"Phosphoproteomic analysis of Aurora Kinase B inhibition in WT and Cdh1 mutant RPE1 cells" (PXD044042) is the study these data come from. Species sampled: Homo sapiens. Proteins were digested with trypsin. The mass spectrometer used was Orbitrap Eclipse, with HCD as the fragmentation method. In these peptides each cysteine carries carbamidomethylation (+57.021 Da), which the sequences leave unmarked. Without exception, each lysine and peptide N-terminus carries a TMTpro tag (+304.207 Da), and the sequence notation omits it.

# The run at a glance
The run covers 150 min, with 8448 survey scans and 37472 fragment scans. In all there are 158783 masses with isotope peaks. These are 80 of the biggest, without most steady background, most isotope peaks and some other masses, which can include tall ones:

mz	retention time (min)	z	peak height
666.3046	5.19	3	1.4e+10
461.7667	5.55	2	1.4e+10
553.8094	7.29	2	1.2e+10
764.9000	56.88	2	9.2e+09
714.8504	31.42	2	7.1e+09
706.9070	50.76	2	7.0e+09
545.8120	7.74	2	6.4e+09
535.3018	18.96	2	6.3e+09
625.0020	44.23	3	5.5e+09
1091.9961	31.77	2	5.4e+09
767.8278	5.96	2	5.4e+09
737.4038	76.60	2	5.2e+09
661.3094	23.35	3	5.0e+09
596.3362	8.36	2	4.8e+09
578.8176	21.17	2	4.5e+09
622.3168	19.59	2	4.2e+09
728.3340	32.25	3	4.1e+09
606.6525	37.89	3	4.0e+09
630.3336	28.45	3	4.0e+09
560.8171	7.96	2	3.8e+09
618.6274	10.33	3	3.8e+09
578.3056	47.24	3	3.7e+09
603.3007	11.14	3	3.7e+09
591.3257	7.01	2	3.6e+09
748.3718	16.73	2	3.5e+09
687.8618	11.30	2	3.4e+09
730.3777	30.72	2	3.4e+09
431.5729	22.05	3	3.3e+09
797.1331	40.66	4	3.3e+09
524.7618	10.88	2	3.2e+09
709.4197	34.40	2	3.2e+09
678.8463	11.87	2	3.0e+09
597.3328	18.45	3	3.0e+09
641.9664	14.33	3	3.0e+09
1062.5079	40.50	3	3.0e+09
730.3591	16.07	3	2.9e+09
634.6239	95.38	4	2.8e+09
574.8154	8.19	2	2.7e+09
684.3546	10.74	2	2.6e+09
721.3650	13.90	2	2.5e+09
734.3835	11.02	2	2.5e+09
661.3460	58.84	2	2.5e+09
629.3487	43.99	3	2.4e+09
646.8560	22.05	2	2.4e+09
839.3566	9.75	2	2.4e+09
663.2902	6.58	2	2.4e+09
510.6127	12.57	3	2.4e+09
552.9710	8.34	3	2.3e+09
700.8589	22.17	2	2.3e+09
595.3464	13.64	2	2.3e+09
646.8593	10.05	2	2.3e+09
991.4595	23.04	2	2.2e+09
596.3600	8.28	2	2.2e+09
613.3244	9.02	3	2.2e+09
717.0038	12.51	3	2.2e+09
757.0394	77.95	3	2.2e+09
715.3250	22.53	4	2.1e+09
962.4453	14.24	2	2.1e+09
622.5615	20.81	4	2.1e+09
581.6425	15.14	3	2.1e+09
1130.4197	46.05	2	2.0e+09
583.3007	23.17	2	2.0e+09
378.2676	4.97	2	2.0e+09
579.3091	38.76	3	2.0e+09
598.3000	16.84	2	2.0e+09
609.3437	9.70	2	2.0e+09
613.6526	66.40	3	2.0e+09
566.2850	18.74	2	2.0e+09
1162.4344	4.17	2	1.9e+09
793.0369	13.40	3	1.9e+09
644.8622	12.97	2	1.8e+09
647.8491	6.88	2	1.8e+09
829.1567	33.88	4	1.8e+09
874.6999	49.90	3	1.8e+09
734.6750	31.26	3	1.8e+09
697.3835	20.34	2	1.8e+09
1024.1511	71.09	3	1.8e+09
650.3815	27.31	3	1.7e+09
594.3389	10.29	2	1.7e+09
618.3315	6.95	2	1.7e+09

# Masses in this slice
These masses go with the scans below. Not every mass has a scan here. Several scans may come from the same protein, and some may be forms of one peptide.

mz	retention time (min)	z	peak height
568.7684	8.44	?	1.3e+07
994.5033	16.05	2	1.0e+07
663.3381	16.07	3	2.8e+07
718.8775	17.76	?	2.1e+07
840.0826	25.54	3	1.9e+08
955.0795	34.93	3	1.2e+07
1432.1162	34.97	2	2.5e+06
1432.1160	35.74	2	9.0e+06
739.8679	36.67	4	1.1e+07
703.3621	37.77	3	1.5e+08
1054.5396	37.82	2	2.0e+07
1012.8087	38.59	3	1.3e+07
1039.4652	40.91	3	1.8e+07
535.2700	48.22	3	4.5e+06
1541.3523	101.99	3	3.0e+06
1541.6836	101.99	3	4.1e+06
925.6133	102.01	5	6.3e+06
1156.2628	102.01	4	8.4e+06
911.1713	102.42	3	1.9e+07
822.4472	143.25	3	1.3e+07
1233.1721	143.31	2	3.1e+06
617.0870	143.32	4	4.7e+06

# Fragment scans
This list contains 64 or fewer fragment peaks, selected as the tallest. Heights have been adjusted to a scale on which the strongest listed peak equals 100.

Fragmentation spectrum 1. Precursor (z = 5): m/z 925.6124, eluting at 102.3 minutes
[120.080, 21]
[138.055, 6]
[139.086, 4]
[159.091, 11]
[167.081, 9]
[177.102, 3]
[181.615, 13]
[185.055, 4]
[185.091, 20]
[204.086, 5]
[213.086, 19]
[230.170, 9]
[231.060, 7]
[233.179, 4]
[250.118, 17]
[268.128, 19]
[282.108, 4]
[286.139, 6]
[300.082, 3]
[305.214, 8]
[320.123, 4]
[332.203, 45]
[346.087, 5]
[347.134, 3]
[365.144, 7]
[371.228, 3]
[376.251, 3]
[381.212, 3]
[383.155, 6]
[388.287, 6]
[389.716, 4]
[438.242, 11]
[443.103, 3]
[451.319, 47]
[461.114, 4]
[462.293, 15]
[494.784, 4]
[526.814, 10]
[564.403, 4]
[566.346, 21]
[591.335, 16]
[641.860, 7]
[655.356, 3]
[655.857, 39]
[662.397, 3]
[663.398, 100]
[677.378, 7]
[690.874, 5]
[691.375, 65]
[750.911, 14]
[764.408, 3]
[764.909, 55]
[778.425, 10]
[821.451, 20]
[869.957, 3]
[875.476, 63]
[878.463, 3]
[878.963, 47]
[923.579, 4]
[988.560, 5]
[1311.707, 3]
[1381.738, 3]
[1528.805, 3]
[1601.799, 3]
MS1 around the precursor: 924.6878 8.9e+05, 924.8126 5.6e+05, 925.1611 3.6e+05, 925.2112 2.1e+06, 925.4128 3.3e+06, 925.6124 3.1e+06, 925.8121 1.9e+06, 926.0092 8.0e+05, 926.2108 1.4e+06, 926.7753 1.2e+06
What each peak is:
451.319  y1
566.346  y2
663.398  y3
332.203  y3++
778.425  y4
389.716  y4++
875.476  y5
438.242  y5++
988.560  y6
494.784  y6++
376.251  b1
923.579  b3
462.293  b3++
526.814  b4++
591.335  b5++
655.857  b6++
1381.738  b7
691.375  b7++
1528.805  b8
764.909  b8++
821.451  b9++
878.963  b10++
869.957  b10-H2O++
167.081  internal-PS-H2O
185.091  internal-PS
213.086  internal-DP
231.060  internal-DD
268.128  internal-PST-H2O
286.139  internal-PST
320.123  internal-DGF
346.087  internal-DDD
461.114  internal-DDDD
677.378  internal-KDE
120.080  imm(F)
159.091  imm(W)
305.214  cleaved tag
Likeliest peptide: AKDEEEAFLDWS(ph)DDDDDDDDGFDPSTLPDPDK via the M+2 peak (confidence 0.45) or AKDEEEAFLDWSDDDDDDDDGFDPS(ph)TLPDPDK via the M+2 peak (confidence 0.30) or AKDEEEAFLDWSDDDDDDDDGFDPST(ph)LPDPDK via the M+2 peak (confidence 0.10)
Source protein: Probable ATP-dependent RNA helicase DDX10 (DDX10, Q13206)

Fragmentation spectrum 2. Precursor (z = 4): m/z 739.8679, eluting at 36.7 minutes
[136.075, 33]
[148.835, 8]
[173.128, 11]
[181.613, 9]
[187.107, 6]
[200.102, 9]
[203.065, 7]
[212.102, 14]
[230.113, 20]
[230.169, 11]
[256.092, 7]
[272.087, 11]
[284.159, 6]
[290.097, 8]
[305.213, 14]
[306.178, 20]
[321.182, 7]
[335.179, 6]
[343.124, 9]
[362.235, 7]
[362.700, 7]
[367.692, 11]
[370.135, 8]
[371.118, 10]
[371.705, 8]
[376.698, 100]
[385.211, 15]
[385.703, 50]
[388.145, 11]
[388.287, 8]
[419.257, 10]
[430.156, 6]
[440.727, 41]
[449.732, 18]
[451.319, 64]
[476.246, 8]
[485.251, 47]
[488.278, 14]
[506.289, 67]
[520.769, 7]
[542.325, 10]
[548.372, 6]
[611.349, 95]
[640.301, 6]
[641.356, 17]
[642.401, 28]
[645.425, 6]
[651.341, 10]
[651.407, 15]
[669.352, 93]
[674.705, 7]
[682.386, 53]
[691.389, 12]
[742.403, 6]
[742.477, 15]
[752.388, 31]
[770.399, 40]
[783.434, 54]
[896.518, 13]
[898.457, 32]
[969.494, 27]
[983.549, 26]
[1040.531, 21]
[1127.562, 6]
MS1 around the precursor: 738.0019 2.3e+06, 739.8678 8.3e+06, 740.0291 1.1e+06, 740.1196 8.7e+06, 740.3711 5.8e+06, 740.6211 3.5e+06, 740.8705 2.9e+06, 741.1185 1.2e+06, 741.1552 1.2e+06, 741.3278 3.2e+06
What each peak is:
451.319  y1
611.349  y2
306.178  y2++
682.386  y3
783.434  y4
896.518  y5
983.549  y6
362.235  b1
419.257  b2
506.289  b3
669.352  b4
770.399  b5
898.457  b6
969.494  b7
1040.531  b8
1127.562  b9
488.278  b3-H2O
651.341  b4-H2O
752.388  b5-H2O
641.356  a4
742.403  a5
187.107  internal-VS
200.102  internal-QA
203.065  internal-SD
212.102  internal-TQ-H2O
230.113  internal-TQ
272.087  internal-SSD-H2O
290.097  internal-SSD
388.145  internal-QGSD
136.075  imm(Y)
305.213  cleaved tag
Likeliest peptide: GGSYTQAASSDSAQGSDVSLTACK (confidence 0.99)
Source protein: HLA class I histocompatibility antigen, A alpha chain (HLA-A, P04439)

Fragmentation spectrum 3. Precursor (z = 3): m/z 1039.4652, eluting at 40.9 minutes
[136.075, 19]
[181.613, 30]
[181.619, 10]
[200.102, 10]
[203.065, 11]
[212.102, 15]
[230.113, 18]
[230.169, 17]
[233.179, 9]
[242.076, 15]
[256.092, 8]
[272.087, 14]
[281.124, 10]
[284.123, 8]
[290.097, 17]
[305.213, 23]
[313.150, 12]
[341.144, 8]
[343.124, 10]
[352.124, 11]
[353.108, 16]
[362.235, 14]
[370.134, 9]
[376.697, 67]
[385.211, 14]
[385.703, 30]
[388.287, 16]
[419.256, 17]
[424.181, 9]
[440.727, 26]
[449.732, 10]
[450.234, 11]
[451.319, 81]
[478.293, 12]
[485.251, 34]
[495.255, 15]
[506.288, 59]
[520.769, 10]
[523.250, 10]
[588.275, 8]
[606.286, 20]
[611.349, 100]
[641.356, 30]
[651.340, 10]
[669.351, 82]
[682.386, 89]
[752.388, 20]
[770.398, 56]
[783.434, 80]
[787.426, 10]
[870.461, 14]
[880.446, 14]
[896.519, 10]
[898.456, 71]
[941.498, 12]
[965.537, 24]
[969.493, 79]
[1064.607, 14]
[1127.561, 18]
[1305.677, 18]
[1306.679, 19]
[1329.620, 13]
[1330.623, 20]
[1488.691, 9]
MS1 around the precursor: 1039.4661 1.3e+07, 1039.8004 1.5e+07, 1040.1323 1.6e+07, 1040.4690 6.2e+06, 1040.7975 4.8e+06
Relative to scan 2, this peptide measures about 159.93 Da heavier. The peaks in common include scan 2's b6, b7, b9, y1, y2, y3, y4 and y5.
What each peak is:
451.319  y1
611.349  y2
682.386  y3
783.434  y4
896.519  y5
362.235  b1
419.256  b2
506.288  b3
669.351  b4
770.398  b5
898.456  b6
969.493  b7
1127.561  b9
1329.620  b11
965.537  y6-H3PO4
1064.607  y7-H3PO4
651.340  b4-H2O
752.388  b5-H2O
880.446  b6-H2O
478.293  a3
641.356  a4
870.461  a6
941.498  a7
200.102  internal-QA
203.065  internal-SD
212.102  internal-TQ-H2O
230.113  internal-TQ
272.087  internal-SSD-H2O
290.097  internal-SSD
136.075  imm(Y)
305.213  cleaved tag
1330.623  b11 isotope
Likeliest peptide: GGSYTQAASSDSAQGS(ph)DVS(ph)LTACK (confidence 0.60) or GGSYTQAASSDS(ph)AQGSDVS(ph)LTACK (confidence 0.35)
Source protein: HLA class I histocompatibility antigen, A alpha chain (HLA-A, P04439)

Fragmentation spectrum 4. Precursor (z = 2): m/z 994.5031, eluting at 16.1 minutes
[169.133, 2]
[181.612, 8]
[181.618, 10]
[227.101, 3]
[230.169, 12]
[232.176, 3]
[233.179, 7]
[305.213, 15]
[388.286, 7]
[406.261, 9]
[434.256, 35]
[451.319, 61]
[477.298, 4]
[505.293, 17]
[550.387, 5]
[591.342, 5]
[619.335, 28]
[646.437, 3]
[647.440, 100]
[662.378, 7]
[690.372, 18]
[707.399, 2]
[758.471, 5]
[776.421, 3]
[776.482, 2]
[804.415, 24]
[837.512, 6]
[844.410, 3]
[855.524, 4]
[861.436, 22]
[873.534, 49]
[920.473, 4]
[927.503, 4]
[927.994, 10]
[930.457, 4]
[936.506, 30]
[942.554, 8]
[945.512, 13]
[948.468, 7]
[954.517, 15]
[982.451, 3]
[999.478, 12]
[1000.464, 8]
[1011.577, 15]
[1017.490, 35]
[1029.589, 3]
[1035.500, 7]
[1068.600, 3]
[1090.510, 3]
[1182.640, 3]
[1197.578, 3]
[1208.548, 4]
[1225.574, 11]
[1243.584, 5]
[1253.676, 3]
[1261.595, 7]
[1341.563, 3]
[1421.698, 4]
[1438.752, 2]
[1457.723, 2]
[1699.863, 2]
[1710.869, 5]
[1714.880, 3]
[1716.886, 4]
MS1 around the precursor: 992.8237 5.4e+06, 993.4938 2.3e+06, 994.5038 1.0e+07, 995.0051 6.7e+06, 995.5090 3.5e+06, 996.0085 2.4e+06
What each peak is:
451.319  y1
550.387  y2
647.440  y3
776.482  y4
873.534  y5
434.256  b1
505.293  b2
619.335  b3
690.372  b4
804.415  b5
861.436  b6
948.468  b7
1341.563  b10
758.471  y4-H2O
855.524  y5-H2O
942.554  y6-H3PO4
1029.589  y7-H3PO4
844.410  b6-NH3
930.457  b7-H2O
1017.490  b8-H3PO4
1243.584  b10-H3PO4
406.261  a1
477.298  a2
591.342  a3
662.378  a4
776.421  a5
920.473  a7
945.512  precursor-H3PO4++
227.101  internal-PE
305.213  cleaved tag
Likeliest peptide: EANANGSS(ph)PEPVK (confidence 0.99)
Source protein: MAP7 domain-containing protein 1 (MAP7D1, Q3KQU3)

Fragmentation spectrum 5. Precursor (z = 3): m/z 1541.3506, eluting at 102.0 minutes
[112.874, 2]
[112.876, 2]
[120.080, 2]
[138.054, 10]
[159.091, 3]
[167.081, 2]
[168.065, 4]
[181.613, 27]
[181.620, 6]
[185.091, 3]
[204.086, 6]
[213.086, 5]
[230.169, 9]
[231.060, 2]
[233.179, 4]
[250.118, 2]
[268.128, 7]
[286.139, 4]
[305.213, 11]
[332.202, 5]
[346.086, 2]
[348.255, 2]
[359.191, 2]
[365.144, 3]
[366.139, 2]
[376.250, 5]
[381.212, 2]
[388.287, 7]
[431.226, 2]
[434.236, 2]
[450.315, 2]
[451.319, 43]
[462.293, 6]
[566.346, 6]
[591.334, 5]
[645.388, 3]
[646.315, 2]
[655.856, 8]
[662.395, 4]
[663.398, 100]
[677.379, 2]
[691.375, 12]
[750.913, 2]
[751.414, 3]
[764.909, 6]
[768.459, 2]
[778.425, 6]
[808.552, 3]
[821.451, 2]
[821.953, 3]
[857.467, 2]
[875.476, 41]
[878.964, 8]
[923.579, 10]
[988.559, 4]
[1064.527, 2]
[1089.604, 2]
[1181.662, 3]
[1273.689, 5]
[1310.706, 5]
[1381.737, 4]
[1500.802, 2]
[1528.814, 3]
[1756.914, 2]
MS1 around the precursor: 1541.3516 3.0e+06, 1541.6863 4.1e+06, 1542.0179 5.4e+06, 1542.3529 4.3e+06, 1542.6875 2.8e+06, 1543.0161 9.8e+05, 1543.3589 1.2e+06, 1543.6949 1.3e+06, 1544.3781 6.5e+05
What each peak is:
451.319  y1
566.346  y2
663.398  y3
332.202  y3++
778.425  y4
875.476  y5
988.559  y6
1089.604  y7
1273.689  y9
376.250  b1
808.552  b2
923.579  b3
462.293  b3++
1181.662  b5
591.334  b5++
1310.706  b6
655.856  b6++
1381.737  b7
691.375  b7++
1528.814  b8
764.909  b8++
821.451  b9++
1756.914  b10
878.964  b10++
645.388  y3-H2O
857.467  y5-H2O
348.255  a1
167.081  internal-PS-H2O
185.091  internal-PS
213.086  internal-DP
231.060  internal-DD
268.128  internal-PST-H2O
286.139  internal-PST
346.086  internal-DDD
677.379  internal-KDE
120.080  imm(F)
159.091  imm(W)
305.213  cleaved tag
821.953  b9++ isotope
Likeliest peptide: AKDEEEAFLDWS(ph)DDDDDDDDGFDPSTLPDPDK (confidence 0.98)
Source protein: Probable ATP-dependent RNA helicase DDX10 (DDX10, Q13206)

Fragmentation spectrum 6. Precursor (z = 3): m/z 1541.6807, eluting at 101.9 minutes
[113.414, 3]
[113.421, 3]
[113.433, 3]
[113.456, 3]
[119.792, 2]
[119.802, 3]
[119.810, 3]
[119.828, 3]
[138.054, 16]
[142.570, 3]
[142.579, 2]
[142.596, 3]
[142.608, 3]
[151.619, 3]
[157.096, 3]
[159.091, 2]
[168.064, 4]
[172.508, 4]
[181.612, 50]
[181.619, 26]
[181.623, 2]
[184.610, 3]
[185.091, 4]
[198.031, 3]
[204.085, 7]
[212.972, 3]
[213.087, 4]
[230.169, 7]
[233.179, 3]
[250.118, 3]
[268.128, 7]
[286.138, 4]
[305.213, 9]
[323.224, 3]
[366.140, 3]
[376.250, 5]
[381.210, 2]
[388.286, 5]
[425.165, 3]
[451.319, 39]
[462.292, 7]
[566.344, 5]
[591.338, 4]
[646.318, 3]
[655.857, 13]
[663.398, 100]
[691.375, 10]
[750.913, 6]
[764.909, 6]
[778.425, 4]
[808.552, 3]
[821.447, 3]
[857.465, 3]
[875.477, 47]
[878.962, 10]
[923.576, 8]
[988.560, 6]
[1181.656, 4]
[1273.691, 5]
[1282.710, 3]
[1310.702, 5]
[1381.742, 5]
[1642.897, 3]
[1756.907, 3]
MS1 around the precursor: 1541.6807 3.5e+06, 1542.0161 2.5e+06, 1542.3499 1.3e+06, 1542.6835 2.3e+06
What each peak is:
451.319  y1
566.344  y2
663.398  y3
778.425  y4
875.477  y5
988.560  y6
1273.691  y9
376.250  b1
808.552  b2
923.576  b3
462.292  b3++
1181.656  b5
591.338  b5++
1310.702  b6
655.857  b6++
1381.742  b7
691.375  b7++
764.909  b8++
821.447  b9++
1756.907  b10
878.962  b10++
857.465  y5-H2O
1282.710  a6
157.096  internal-PS-CO
185.091  internal-PS
213.087  internal-DP
268.128  internal-PST-H2O
286.138  internal-PST
425.165  internal-PDPD
159.091  imm(W)
305.213  cleaved tag
Likeliest peptide: AKDEEEAFLDWS(ph)DDDDDDDDGFDPSTLPDPDK via the M+1 peak (confidence 0.98)
Source protein: Probable ATP-dependent RNA helicase DDX10 (DDX10, Q13206)

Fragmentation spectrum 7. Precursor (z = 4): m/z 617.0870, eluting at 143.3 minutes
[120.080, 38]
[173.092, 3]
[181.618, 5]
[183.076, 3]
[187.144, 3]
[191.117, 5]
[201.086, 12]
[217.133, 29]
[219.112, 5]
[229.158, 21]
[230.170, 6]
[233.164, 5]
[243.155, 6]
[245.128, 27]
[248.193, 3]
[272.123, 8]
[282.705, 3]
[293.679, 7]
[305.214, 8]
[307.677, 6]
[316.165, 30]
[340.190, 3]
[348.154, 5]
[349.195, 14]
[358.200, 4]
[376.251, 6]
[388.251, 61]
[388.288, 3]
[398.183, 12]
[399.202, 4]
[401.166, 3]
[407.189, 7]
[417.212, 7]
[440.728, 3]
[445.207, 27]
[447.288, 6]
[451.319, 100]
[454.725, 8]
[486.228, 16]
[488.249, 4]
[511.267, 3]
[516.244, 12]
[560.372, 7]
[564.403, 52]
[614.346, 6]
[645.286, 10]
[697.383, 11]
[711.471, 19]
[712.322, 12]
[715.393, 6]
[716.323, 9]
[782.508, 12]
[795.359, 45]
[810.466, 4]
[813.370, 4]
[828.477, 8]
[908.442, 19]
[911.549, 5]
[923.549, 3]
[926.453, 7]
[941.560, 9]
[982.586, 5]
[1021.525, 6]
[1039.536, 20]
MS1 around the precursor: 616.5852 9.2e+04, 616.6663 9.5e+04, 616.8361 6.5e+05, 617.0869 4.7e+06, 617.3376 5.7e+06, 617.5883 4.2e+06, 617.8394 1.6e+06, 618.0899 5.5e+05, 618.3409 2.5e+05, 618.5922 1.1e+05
What each peak is:
451.319  y1
564.403  y2
282.705  y2++
711.471  y3
782.508  y4
911.549  y5
982.586  y6
486.228  b1
712.322  b3
813.370  b4
926.453  b5
1039.536  b6
614.346  b3-H3PO4
715.393  b4-H3PO4
795.359  b4-H2O
828.477  b5-H3PO4
908.442  b5-H2O
941.560  b6-H3PO4
1021.525  b6-H2O
173.092  internal-AE-CO
183.076  internal-AE-H2O
191.117  internal-FA-CO
201.086  internal-AE
217.133  internal-PF-CO
219.112  internal-FA
245.128  internal-PF
272.123  internal-AEA
316.165  internal-PFA
348.154  internal-FAE
401.166  internal-AEAE
445.207  internal-PFAE
516.244  internal-PFAEA
645.286  internal-PFAEAE
120.080  imm(F)
305.214  cleaved tag
Likeliest peptide: T(ph)PETLLPFAEAEAFLK (confidence 0.99)
Source protein: MAP7 domain-containing protein 1 (MAP7D1, Q3KQU3)

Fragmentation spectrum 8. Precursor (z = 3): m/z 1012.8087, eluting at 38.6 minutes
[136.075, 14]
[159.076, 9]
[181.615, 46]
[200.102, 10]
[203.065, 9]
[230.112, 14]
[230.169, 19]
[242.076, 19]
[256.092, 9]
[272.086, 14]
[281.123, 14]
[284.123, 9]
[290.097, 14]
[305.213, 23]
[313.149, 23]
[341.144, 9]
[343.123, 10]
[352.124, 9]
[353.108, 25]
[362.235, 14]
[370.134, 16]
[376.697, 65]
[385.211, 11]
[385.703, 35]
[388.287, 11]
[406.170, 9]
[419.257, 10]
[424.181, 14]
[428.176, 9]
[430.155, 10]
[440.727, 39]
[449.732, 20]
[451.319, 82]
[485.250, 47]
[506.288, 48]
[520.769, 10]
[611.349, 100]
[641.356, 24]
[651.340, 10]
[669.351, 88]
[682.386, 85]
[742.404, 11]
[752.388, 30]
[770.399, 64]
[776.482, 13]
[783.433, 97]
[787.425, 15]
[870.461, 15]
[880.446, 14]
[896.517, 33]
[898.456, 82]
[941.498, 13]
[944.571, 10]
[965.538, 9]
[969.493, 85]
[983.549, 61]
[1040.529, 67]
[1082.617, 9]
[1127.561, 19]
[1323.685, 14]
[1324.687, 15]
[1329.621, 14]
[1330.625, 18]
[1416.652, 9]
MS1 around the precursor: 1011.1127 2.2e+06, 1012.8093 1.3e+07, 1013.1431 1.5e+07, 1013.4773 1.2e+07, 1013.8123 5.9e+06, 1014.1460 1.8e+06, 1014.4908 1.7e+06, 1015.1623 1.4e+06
Relative to scan 2, the neutral mass is about 79.96 Da heavier. Recurring here: scan 2's b8, b9, y1, y2, y3, y4, y5 and y6.
What each peak is:
451.319  y1
611.349  y2
682.386  y3
783.433  y4
896.517  y5
983.549  y6
1082.617  y7
362.235  b1
419.257  b2
506.288  b3
669.351  b4
770.399  b5
898.456  b6
969.493  b7
1040.529  b8
1127.561  b9
1329.621  b11
1416.652  b12
965.538  y6-H2O
1323.685  y10-H3PO4
651.340  b4-H2O
752.388  b5-H2O
880.446  b6-H2O
641.356  a4
742.404  a5
870.461  a6
941.498  a7
159.076  internal-AS
200.102  internal-QA
203.065  internal-SD
230.112  internal-TQ
272.086  internal-SSD-H2O
290.097  internal-SSD
136.075  imm(Y)
305.213  cleaved tag
1324.687  y10-H3PO4 isotope
1330.625  b11 isotope
Likeliest peptide: GGSYTQAASSDSAQGS(ph)DVSLTACK (confidence 0.95)
Source protein: HLA class I histocompatibility antigen, A alpha chain (HLA-A, P04439)

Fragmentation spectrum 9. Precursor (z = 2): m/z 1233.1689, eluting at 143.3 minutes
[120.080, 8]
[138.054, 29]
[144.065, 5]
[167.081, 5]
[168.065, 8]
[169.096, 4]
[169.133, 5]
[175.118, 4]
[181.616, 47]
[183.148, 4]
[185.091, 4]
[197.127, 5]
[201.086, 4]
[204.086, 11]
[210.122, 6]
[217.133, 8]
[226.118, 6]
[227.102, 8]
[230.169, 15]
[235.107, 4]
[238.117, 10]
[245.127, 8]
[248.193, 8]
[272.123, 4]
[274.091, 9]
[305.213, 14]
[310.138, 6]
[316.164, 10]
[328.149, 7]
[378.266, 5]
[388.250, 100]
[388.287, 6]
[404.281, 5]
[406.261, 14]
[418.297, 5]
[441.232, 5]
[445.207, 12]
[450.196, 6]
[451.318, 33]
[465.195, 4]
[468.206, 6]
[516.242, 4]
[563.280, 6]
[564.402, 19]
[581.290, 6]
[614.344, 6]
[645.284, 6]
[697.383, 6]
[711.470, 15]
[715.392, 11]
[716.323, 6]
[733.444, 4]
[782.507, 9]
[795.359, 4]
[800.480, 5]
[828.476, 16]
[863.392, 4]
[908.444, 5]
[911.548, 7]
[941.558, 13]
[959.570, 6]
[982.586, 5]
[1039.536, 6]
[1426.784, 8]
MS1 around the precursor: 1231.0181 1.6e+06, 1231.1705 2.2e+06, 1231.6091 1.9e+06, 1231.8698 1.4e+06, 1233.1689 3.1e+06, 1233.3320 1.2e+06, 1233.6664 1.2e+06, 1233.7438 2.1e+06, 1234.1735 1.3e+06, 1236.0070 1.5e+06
Same neutral mass as scan 7, in a different charge state and at about the same time. Recurring here: scan 7's b6, y1, y2, y3, y4, y5 and y6.
What each peak is:
451.318  y1
564.402  y2
711.470  y3
782.507  y4
911.548  y5
982.586  y6
1426.784  y10
1039.536  b6
614.344  b3-H3PO4
715.392  b4-H3PO4
795.359  b4-H2O
828.476  b5-H3PO4
908.444  b5-H2O
941.558  b6-H3PO4
272.123  internal-AEA
310.138  internal-PET-H2O
316.164  internal-PFA
328.149  internal-PET
441.232  internal-PETL
445.207  internal-PFAE
516.242  internal-PFAEA
645.284  internal-PFAEAE
120.080  imm(F)
305.213  cleaved tag
Likeliest peptide: T(ph)PETLLPFAEAEAFLK (confidence 0.95)
Source protein: MAP7 domain-containing protein 1 (MAP7D1, Q3KQU3)

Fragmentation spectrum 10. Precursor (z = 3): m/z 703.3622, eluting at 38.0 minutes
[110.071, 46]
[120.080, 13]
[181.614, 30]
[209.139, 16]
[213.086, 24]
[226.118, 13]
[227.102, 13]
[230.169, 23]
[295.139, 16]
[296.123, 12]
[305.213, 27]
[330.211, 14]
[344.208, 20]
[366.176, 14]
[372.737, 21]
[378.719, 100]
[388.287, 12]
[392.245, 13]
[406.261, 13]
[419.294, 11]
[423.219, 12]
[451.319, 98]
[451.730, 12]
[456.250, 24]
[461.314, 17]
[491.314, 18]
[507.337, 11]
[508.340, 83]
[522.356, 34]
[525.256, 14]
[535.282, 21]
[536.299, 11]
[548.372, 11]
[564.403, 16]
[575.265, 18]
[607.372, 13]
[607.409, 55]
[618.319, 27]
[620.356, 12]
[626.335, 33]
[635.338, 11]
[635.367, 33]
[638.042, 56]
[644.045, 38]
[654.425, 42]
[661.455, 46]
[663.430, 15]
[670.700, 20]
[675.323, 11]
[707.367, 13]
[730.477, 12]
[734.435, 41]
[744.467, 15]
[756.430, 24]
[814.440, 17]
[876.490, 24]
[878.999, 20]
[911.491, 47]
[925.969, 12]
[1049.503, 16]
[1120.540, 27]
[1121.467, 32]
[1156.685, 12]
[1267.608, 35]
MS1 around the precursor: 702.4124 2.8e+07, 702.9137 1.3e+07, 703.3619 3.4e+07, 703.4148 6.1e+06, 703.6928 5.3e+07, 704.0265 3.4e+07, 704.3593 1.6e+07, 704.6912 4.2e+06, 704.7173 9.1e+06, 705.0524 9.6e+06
What each peak is:
618.319  y6
814.440  y8
911.491  y9
456.250  y9++
575.265  y11++
392.245  b1
536.299  b3
635.367  b4
734.435  b5
607.372  a4
670.700  precursor-H3PO4+++
305.213  cleaved tag
Likeliest peptide: SSGVVPQS(ph)APPVPTASSR (confidence 0.90)
Source protein: ETS translocation variant 3 (ETV3, P41162)

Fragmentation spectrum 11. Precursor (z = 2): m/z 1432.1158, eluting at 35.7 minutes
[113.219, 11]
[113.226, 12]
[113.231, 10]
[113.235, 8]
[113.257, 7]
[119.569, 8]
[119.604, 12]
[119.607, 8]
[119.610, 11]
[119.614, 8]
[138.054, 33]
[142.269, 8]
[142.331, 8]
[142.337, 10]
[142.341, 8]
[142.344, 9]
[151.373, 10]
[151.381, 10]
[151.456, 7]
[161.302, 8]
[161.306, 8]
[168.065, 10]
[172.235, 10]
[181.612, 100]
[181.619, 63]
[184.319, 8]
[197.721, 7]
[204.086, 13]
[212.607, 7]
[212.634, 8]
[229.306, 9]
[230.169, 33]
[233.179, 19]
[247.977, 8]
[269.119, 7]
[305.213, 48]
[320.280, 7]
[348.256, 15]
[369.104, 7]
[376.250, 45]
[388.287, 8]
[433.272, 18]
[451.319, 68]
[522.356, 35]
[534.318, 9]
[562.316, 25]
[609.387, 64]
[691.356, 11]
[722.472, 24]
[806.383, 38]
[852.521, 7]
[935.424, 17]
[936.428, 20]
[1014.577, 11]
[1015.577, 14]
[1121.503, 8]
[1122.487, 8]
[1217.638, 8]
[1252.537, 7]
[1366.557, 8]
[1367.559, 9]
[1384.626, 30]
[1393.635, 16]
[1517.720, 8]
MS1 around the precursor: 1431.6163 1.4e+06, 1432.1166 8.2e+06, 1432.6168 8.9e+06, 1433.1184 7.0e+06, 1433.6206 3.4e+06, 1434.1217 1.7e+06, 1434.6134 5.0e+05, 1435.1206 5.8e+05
What each peak is:
451.319  y1
522.356  y2
609.387  y3
722.472  y4
1014.577  y6
376.250  b1
433.272  b2
562.316  b3
691.356  b4
806.383  b5
935.424  b6
348.256  a1
534.318  a3
305.213  cleaved tag
1015.577  y6 isotope
Likeliest peptide: AGEEDEGEEDS(ph)DSDYEISAK (confidence 0.60) or AGEEDEGEEDSDS(ph)DYEISAK (confidence 0.40)
Source protein: NBAS subunit of NRZ tethering complex (NBAS, A2RRP1)

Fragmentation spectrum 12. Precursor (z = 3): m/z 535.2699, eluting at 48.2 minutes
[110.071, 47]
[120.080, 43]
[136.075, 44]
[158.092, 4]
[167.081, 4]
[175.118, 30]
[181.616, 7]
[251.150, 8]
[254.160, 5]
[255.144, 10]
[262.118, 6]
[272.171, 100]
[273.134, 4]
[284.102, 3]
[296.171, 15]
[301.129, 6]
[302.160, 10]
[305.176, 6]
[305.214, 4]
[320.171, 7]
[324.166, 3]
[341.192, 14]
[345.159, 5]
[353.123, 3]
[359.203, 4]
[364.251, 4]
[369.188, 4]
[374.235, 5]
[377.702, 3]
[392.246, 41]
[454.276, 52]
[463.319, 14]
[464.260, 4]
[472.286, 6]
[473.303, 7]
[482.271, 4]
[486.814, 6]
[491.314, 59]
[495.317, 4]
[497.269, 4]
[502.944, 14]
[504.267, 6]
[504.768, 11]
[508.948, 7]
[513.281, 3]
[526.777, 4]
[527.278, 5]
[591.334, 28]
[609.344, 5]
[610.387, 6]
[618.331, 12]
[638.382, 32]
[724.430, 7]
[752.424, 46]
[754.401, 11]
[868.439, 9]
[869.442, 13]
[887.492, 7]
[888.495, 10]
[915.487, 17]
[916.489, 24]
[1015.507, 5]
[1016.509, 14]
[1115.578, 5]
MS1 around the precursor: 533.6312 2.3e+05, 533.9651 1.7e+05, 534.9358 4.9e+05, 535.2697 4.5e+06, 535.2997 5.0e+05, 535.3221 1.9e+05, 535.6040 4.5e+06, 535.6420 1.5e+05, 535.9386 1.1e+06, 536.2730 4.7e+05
What each peak is:
175.118  y1
272.171  y2
345.159  y5++
392.246  b1
491.314  b2
638.382  b3
752.424  b4
915.487  b5
526.777  b6++
158.092  y1-NH3
254.160  y2-H2O
255.144  y2-NH3
341.192  y3-H3PO4
454.276  y4-H3PO4
591.334  y5-H3PO4
296.171  y5-H3PO4++
754.401  y6-H3PO4
377.702  y6-H3PO4++
868.439  y7-H3PO4
1015.507  y8-H3PO4
473.303  b2-H2O
364.251  a1
463.319  a2
610.387  a3
724.430  a4
887.492  a5
251.150  internal-HL
262.118  internal-FN
273.134  internal-YH-CO
301.129  internal-YH
110.071  imm(H)
120.080  imm(F)
136.075  imm(Y)
305.214  cleaved tag
Likeliest peptide: SVFNYHLS(ph)PR (confidence 0.99)
Source protein: ETS translocation variant 3 (ETV3, P41162)

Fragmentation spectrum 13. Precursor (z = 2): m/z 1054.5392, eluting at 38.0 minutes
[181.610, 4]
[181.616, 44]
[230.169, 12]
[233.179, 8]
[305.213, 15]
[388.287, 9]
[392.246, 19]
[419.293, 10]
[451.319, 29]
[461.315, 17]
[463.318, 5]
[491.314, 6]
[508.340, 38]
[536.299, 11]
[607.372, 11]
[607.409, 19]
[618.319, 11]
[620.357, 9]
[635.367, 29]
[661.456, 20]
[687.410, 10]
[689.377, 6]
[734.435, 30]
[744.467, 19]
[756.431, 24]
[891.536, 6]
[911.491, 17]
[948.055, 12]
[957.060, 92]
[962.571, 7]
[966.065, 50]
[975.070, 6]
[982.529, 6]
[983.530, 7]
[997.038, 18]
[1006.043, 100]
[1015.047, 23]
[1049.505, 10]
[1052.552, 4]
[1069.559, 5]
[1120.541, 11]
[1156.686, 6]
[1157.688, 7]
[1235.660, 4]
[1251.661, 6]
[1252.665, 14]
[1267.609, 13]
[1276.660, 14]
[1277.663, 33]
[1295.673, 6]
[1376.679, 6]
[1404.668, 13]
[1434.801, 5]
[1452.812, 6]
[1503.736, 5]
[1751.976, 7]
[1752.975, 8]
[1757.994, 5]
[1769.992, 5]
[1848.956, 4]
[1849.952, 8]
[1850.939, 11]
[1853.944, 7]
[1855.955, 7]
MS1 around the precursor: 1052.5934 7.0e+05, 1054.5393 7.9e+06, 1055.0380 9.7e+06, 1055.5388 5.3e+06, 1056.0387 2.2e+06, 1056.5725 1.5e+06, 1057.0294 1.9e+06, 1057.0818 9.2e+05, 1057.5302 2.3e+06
The same neutral mass as scan 10, at another charge and at about the same time. Recurring here: that scan's b1, b3, b4, b5, y6 and y9.
What each peak is:
618.319  y6
911.491  y9
982.529  y10
392.246  b1
536.299  b3
635.367  b4
734.435  b5
1276.660  y13-H3PO4
607.372  a4
305.213  cleaved tag
983.530  y10 isotope
Likeliest peptide: SSGVVPQS(ph)APPVPTASSR (confidence 0.90)
Source protein: ETS translocation variant 3 (ETV3, P41162)

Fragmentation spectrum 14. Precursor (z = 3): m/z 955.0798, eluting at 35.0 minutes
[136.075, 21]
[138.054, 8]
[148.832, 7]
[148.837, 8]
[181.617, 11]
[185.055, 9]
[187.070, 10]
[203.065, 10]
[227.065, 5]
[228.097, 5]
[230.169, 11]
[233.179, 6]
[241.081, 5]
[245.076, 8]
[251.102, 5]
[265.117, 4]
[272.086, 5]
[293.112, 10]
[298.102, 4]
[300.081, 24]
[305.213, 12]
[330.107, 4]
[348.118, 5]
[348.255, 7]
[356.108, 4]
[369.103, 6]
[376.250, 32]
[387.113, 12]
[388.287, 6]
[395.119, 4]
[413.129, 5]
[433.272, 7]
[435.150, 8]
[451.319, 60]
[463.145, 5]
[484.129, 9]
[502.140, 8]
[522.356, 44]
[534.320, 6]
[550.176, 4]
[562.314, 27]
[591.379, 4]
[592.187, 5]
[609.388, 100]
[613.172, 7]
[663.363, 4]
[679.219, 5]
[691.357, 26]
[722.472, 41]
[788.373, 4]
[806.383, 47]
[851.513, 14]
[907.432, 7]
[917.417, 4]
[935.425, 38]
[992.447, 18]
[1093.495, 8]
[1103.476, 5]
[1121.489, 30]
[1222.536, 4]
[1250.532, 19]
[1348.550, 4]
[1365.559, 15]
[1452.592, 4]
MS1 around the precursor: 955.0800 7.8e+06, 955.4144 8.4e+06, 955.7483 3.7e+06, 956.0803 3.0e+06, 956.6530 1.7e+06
What each peak is:
451.319  y1
522.356  y2
609.388  y3
722.472  y4
851.513  y5
376.250  b1
433.272  b2
562.314  b3
691.357  b4
806.383  b5
935.425  b6
992.447  b7
1121.489  b8
1250.532  b9
1365.559  b10
1452.592  b11
591.379  y3-H2O
788.373  b5-H2O
917.417  b6-H2O
1103.476  b8-H2O
348.255  a1
534.320  a3
663.363  a4
907.432  a6
1093.495  a8
1222.536  a9
185.055  internal-DS-H2O
187.070  internal-GE
203.065  internal-DS
227.065  internal-ED-H2O
245.076  internal-ED
265.117  internal-YE-CO
293.112  internal-YE
136.075  imm(Y)
305.213  cleaved tag
Likeliest peptide: AGEEDEGEEDSDS(ph)DYEISAK (confidence 0.85) or AGEEDEGEEDSDSDY(ph)EISAK (confidence 0.10) or AGEEDEGEEDS(ph)DSDYEISAK (confidence 0.05)
Source protein: NBAS subunit of NRZ tethering complex (NBAS, A2RRP1)

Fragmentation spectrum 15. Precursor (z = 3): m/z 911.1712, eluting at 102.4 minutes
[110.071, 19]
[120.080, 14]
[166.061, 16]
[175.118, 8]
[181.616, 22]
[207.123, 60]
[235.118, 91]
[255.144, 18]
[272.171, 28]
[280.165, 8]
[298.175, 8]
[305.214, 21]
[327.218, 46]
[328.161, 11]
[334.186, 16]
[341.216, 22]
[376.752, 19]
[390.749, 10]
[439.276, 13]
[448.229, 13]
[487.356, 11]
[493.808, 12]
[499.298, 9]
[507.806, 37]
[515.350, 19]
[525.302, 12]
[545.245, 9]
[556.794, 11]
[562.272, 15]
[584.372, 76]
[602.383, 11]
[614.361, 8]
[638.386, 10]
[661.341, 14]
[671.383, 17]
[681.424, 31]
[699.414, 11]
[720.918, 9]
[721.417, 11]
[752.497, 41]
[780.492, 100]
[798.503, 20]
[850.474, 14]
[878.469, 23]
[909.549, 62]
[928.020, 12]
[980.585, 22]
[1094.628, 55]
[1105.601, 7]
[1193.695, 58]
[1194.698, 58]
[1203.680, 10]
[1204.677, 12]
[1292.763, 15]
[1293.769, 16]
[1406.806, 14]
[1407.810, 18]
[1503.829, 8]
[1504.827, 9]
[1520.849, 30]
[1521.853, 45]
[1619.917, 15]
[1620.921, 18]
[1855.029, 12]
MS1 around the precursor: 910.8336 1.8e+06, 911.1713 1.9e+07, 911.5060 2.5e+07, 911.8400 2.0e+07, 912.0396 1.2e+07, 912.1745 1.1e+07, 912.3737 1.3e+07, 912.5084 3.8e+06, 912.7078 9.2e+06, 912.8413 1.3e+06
What each peak is:
175.118  y1
272.171  y2
499.298  y4
699.414  y6
909.549  y8
980.585  y9
1094.628  y10
1193.695  y11
1292.763  y12
1406.806  y13
1520.849  y14
1619.917  y15
515.350  b2
878.469  b5
556.794  b7++
255.144  y2-NH3
1503.829  y14-NH3
584.372  b3-H3PO4
681.424  b4-H3PO4
780.492  b5-H3PO4
507.806  b7-H3PO4++
614.361  b9-H3PO4++
671.383  b10-H3PO4++
720.918  b11-H3PO4++
487.356  a2
850.474  a5
207.123  internal-PH-CO
235.118  internal-PH
280.165  internal-PLS-H2O
298.175  internal-PLS
328.161  internal-VNN
334.186  internal-VPH
341.216  internal-INI
448.229  internal-PHVN
525.302  internal-PLSIN
562.272  internal-PHVNN
638.386  internal-PLSINI
661.341  internal-PHVNNV
110.071  imm(H)
305.214  cleaved tag
721.417  b11-H3PO4++ isotope
1194.698  y11 isotope
1293.769  y12 isotope
1407.810  y13 isotope
1504.827  y14-NH3 isotope
1521.853  y14 isotope
1620.921  y15 isotope
Likeliest peptide: PLS(ph)PVPHVNNVVNAPLSINIPR (confidence 0.99)
Source protein: Serine/threonine-protein phosphatase 2A regulatory subunit B'' subunit alpha (PPP2R3A, Q06190)

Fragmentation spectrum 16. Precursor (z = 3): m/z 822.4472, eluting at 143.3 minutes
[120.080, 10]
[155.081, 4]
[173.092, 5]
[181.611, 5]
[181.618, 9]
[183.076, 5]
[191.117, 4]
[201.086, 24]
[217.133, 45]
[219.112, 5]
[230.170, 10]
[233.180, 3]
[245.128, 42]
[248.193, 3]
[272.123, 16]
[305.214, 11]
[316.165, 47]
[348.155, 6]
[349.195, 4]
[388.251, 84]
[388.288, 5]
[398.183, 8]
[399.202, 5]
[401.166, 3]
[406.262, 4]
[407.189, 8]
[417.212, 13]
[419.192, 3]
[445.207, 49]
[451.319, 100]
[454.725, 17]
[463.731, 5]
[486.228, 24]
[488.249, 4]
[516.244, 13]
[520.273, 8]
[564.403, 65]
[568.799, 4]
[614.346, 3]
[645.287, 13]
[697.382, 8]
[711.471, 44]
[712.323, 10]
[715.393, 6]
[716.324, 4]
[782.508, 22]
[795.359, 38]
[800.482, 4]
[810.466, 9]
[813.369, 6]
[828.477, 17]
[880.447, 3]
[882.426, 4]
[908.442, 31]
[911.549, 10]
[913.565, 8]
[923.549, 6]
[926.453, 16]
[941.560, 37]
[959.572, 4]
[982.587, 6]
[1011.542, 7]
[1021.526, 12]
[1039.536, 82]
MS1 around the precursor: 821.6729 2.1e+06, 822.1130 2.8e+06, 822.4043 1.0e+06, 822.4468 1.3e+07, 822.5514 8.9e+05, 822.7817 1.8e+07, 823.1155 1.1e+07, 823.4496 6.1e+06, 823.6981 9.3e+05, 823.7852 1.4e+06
The same neutral mass as scan 7, at another charge and at about the same time. Recurring here: scan 7's b5, b6, y1, y2, y3, y4, y5 and y6.
What each peak is:
451.319  y1
564.403  y2
711.471  y3
782.508  y4
911.549  y5
982.587  y6
486.228  b1
712.323  b3
813.369  b4
926.453  b5
1039.536  b6
614.346  b3-H3PO4
715.393  b4-H3PO4
795.359  b4-H2O
828.477  b5-H3PO4
908.442  b5-H2O
941.560  b6-H3PO4
1021.526  b6-H2O
1011.542  a6
173.092  internal-AE-CO
183.076  internal-AE-H2O
191.117  internal-FA-CO
201.086  internal-AE
217.133  internal-PF-CO
219.112  internal-FA
245.128  internal-PF
272.123  internal-AEA
316.165  internal-PFA
348.155  internal-FAE
401.166  internal-AEAE
419.192  internal-FAEA
445.207  internal-PFAE
516.244  internal-PFAEA
645.287  internal-PFAEAE
120.080  imm(F)
305.214  cleaved tag
Likeliest peptide: T(ph)PETLLPFAEAEAFLK (confidence 0.99)
Source protein: MAP7 domain-containing protein 1 (MAP7D1, Q3KQU3)

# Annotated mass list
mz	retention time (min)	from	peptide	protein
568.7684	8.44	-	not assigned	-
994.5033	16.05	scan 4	EANANGSS(ph)PEPVK	MAP7D1
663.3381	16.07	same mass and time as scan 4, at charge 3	EANANGSS(ph)PEPVK	MAP7D1
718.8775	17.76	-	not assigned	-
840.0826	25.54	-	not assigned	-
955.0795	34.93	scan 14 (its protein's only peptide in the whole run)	AGEEDEGEEDSDS(ph)DYEISAK (site uncertain)	NBAS (rests on one peptide)
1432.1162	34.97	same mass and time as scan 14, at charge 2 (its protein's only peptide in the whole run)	AGEEDEGEEDSDS(ph)DYEISAK (site uncertain)	NBAS (rests on one peptide)
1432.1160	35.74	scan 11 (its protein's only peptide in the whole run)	AGEEDEGEEDS(ph)DSDYEISAK (site uncertain)	NBAS (rests on one peptide)
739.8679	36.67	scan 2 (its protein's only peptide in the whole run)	GGSYTQAASSDSAQGSDVSLTACK	HLA-A (rests on one peptide)
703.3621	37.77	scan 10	SSGVVPQS(ph)APPVPTASSR	ETV3
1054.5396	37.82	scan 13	SSGVVPQS(ph)APPVPTASSR	ETV3
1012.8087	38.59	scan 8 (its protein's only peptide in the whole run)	GGSYTQAASSDSAQGS(ph)DVSLTACK	HLA-A (rests on one peptide)
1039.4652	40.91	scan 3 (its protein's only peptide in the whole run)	GGSYTQAASSDSAQGS(ph)DVS(ph)LTACK (site uncertain)	HLA-A (rests on one peptide)
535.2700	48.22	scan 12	SVFNYHLS(ph)PR	ETV3
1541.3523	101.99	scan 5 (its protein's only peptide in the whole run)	AKDEEEAFLDWS(ph)DDDDDDDDGFDPSTLPDPDK	DDX10 (rests on one peptide)
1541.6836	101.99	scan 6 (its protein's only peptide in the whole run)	AKDEEEAFLDWS(ph)DDDDDDDDGFDPSTLPDPDK via the M+1 peak	DDX10 (rests on one peptide)
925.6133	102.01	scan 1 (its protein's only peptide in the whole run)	AKDEEEAFLDWS(ph)DDDDDDDDGFDPSTLPDPDK via the M+2 peak (site uncertain)	DDX10 (rests on one peptide)
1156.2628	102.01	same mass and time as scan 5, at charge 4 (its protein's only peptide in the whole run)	AKDEEEAFLDWS(ph)DDDDDDDDGFDPSTLPDPDK	DDX10 (rests on one peptide)
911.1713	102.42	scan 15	PLS(ph)PVPHVNNVVNAPLSINIPR	PPP2R3A
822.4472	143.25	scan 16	T(ph)PETLLPFAEAEAFLK	MAP7D1
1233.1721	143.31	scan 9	T(ph)PETLLPFAEAEAFLK	MAP7D1
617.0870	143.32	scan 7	T(ph)PETLLPFAEAEAFLK	MAP7D1

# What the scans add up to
- Scans 4, 7, 9 and 16: 2 peptides of MAP7 domain-containing protein 1 (MAP7D1, Q3KQU3). These scans cover residues 735-747 and 813-828 of its 841 residues.
- Scans 10, 12 and 13: 2 peptides of ETS translocation variant 3 (ETV3, P41162). These scans cover residues 132-149 and 308-317 of its 512 residues.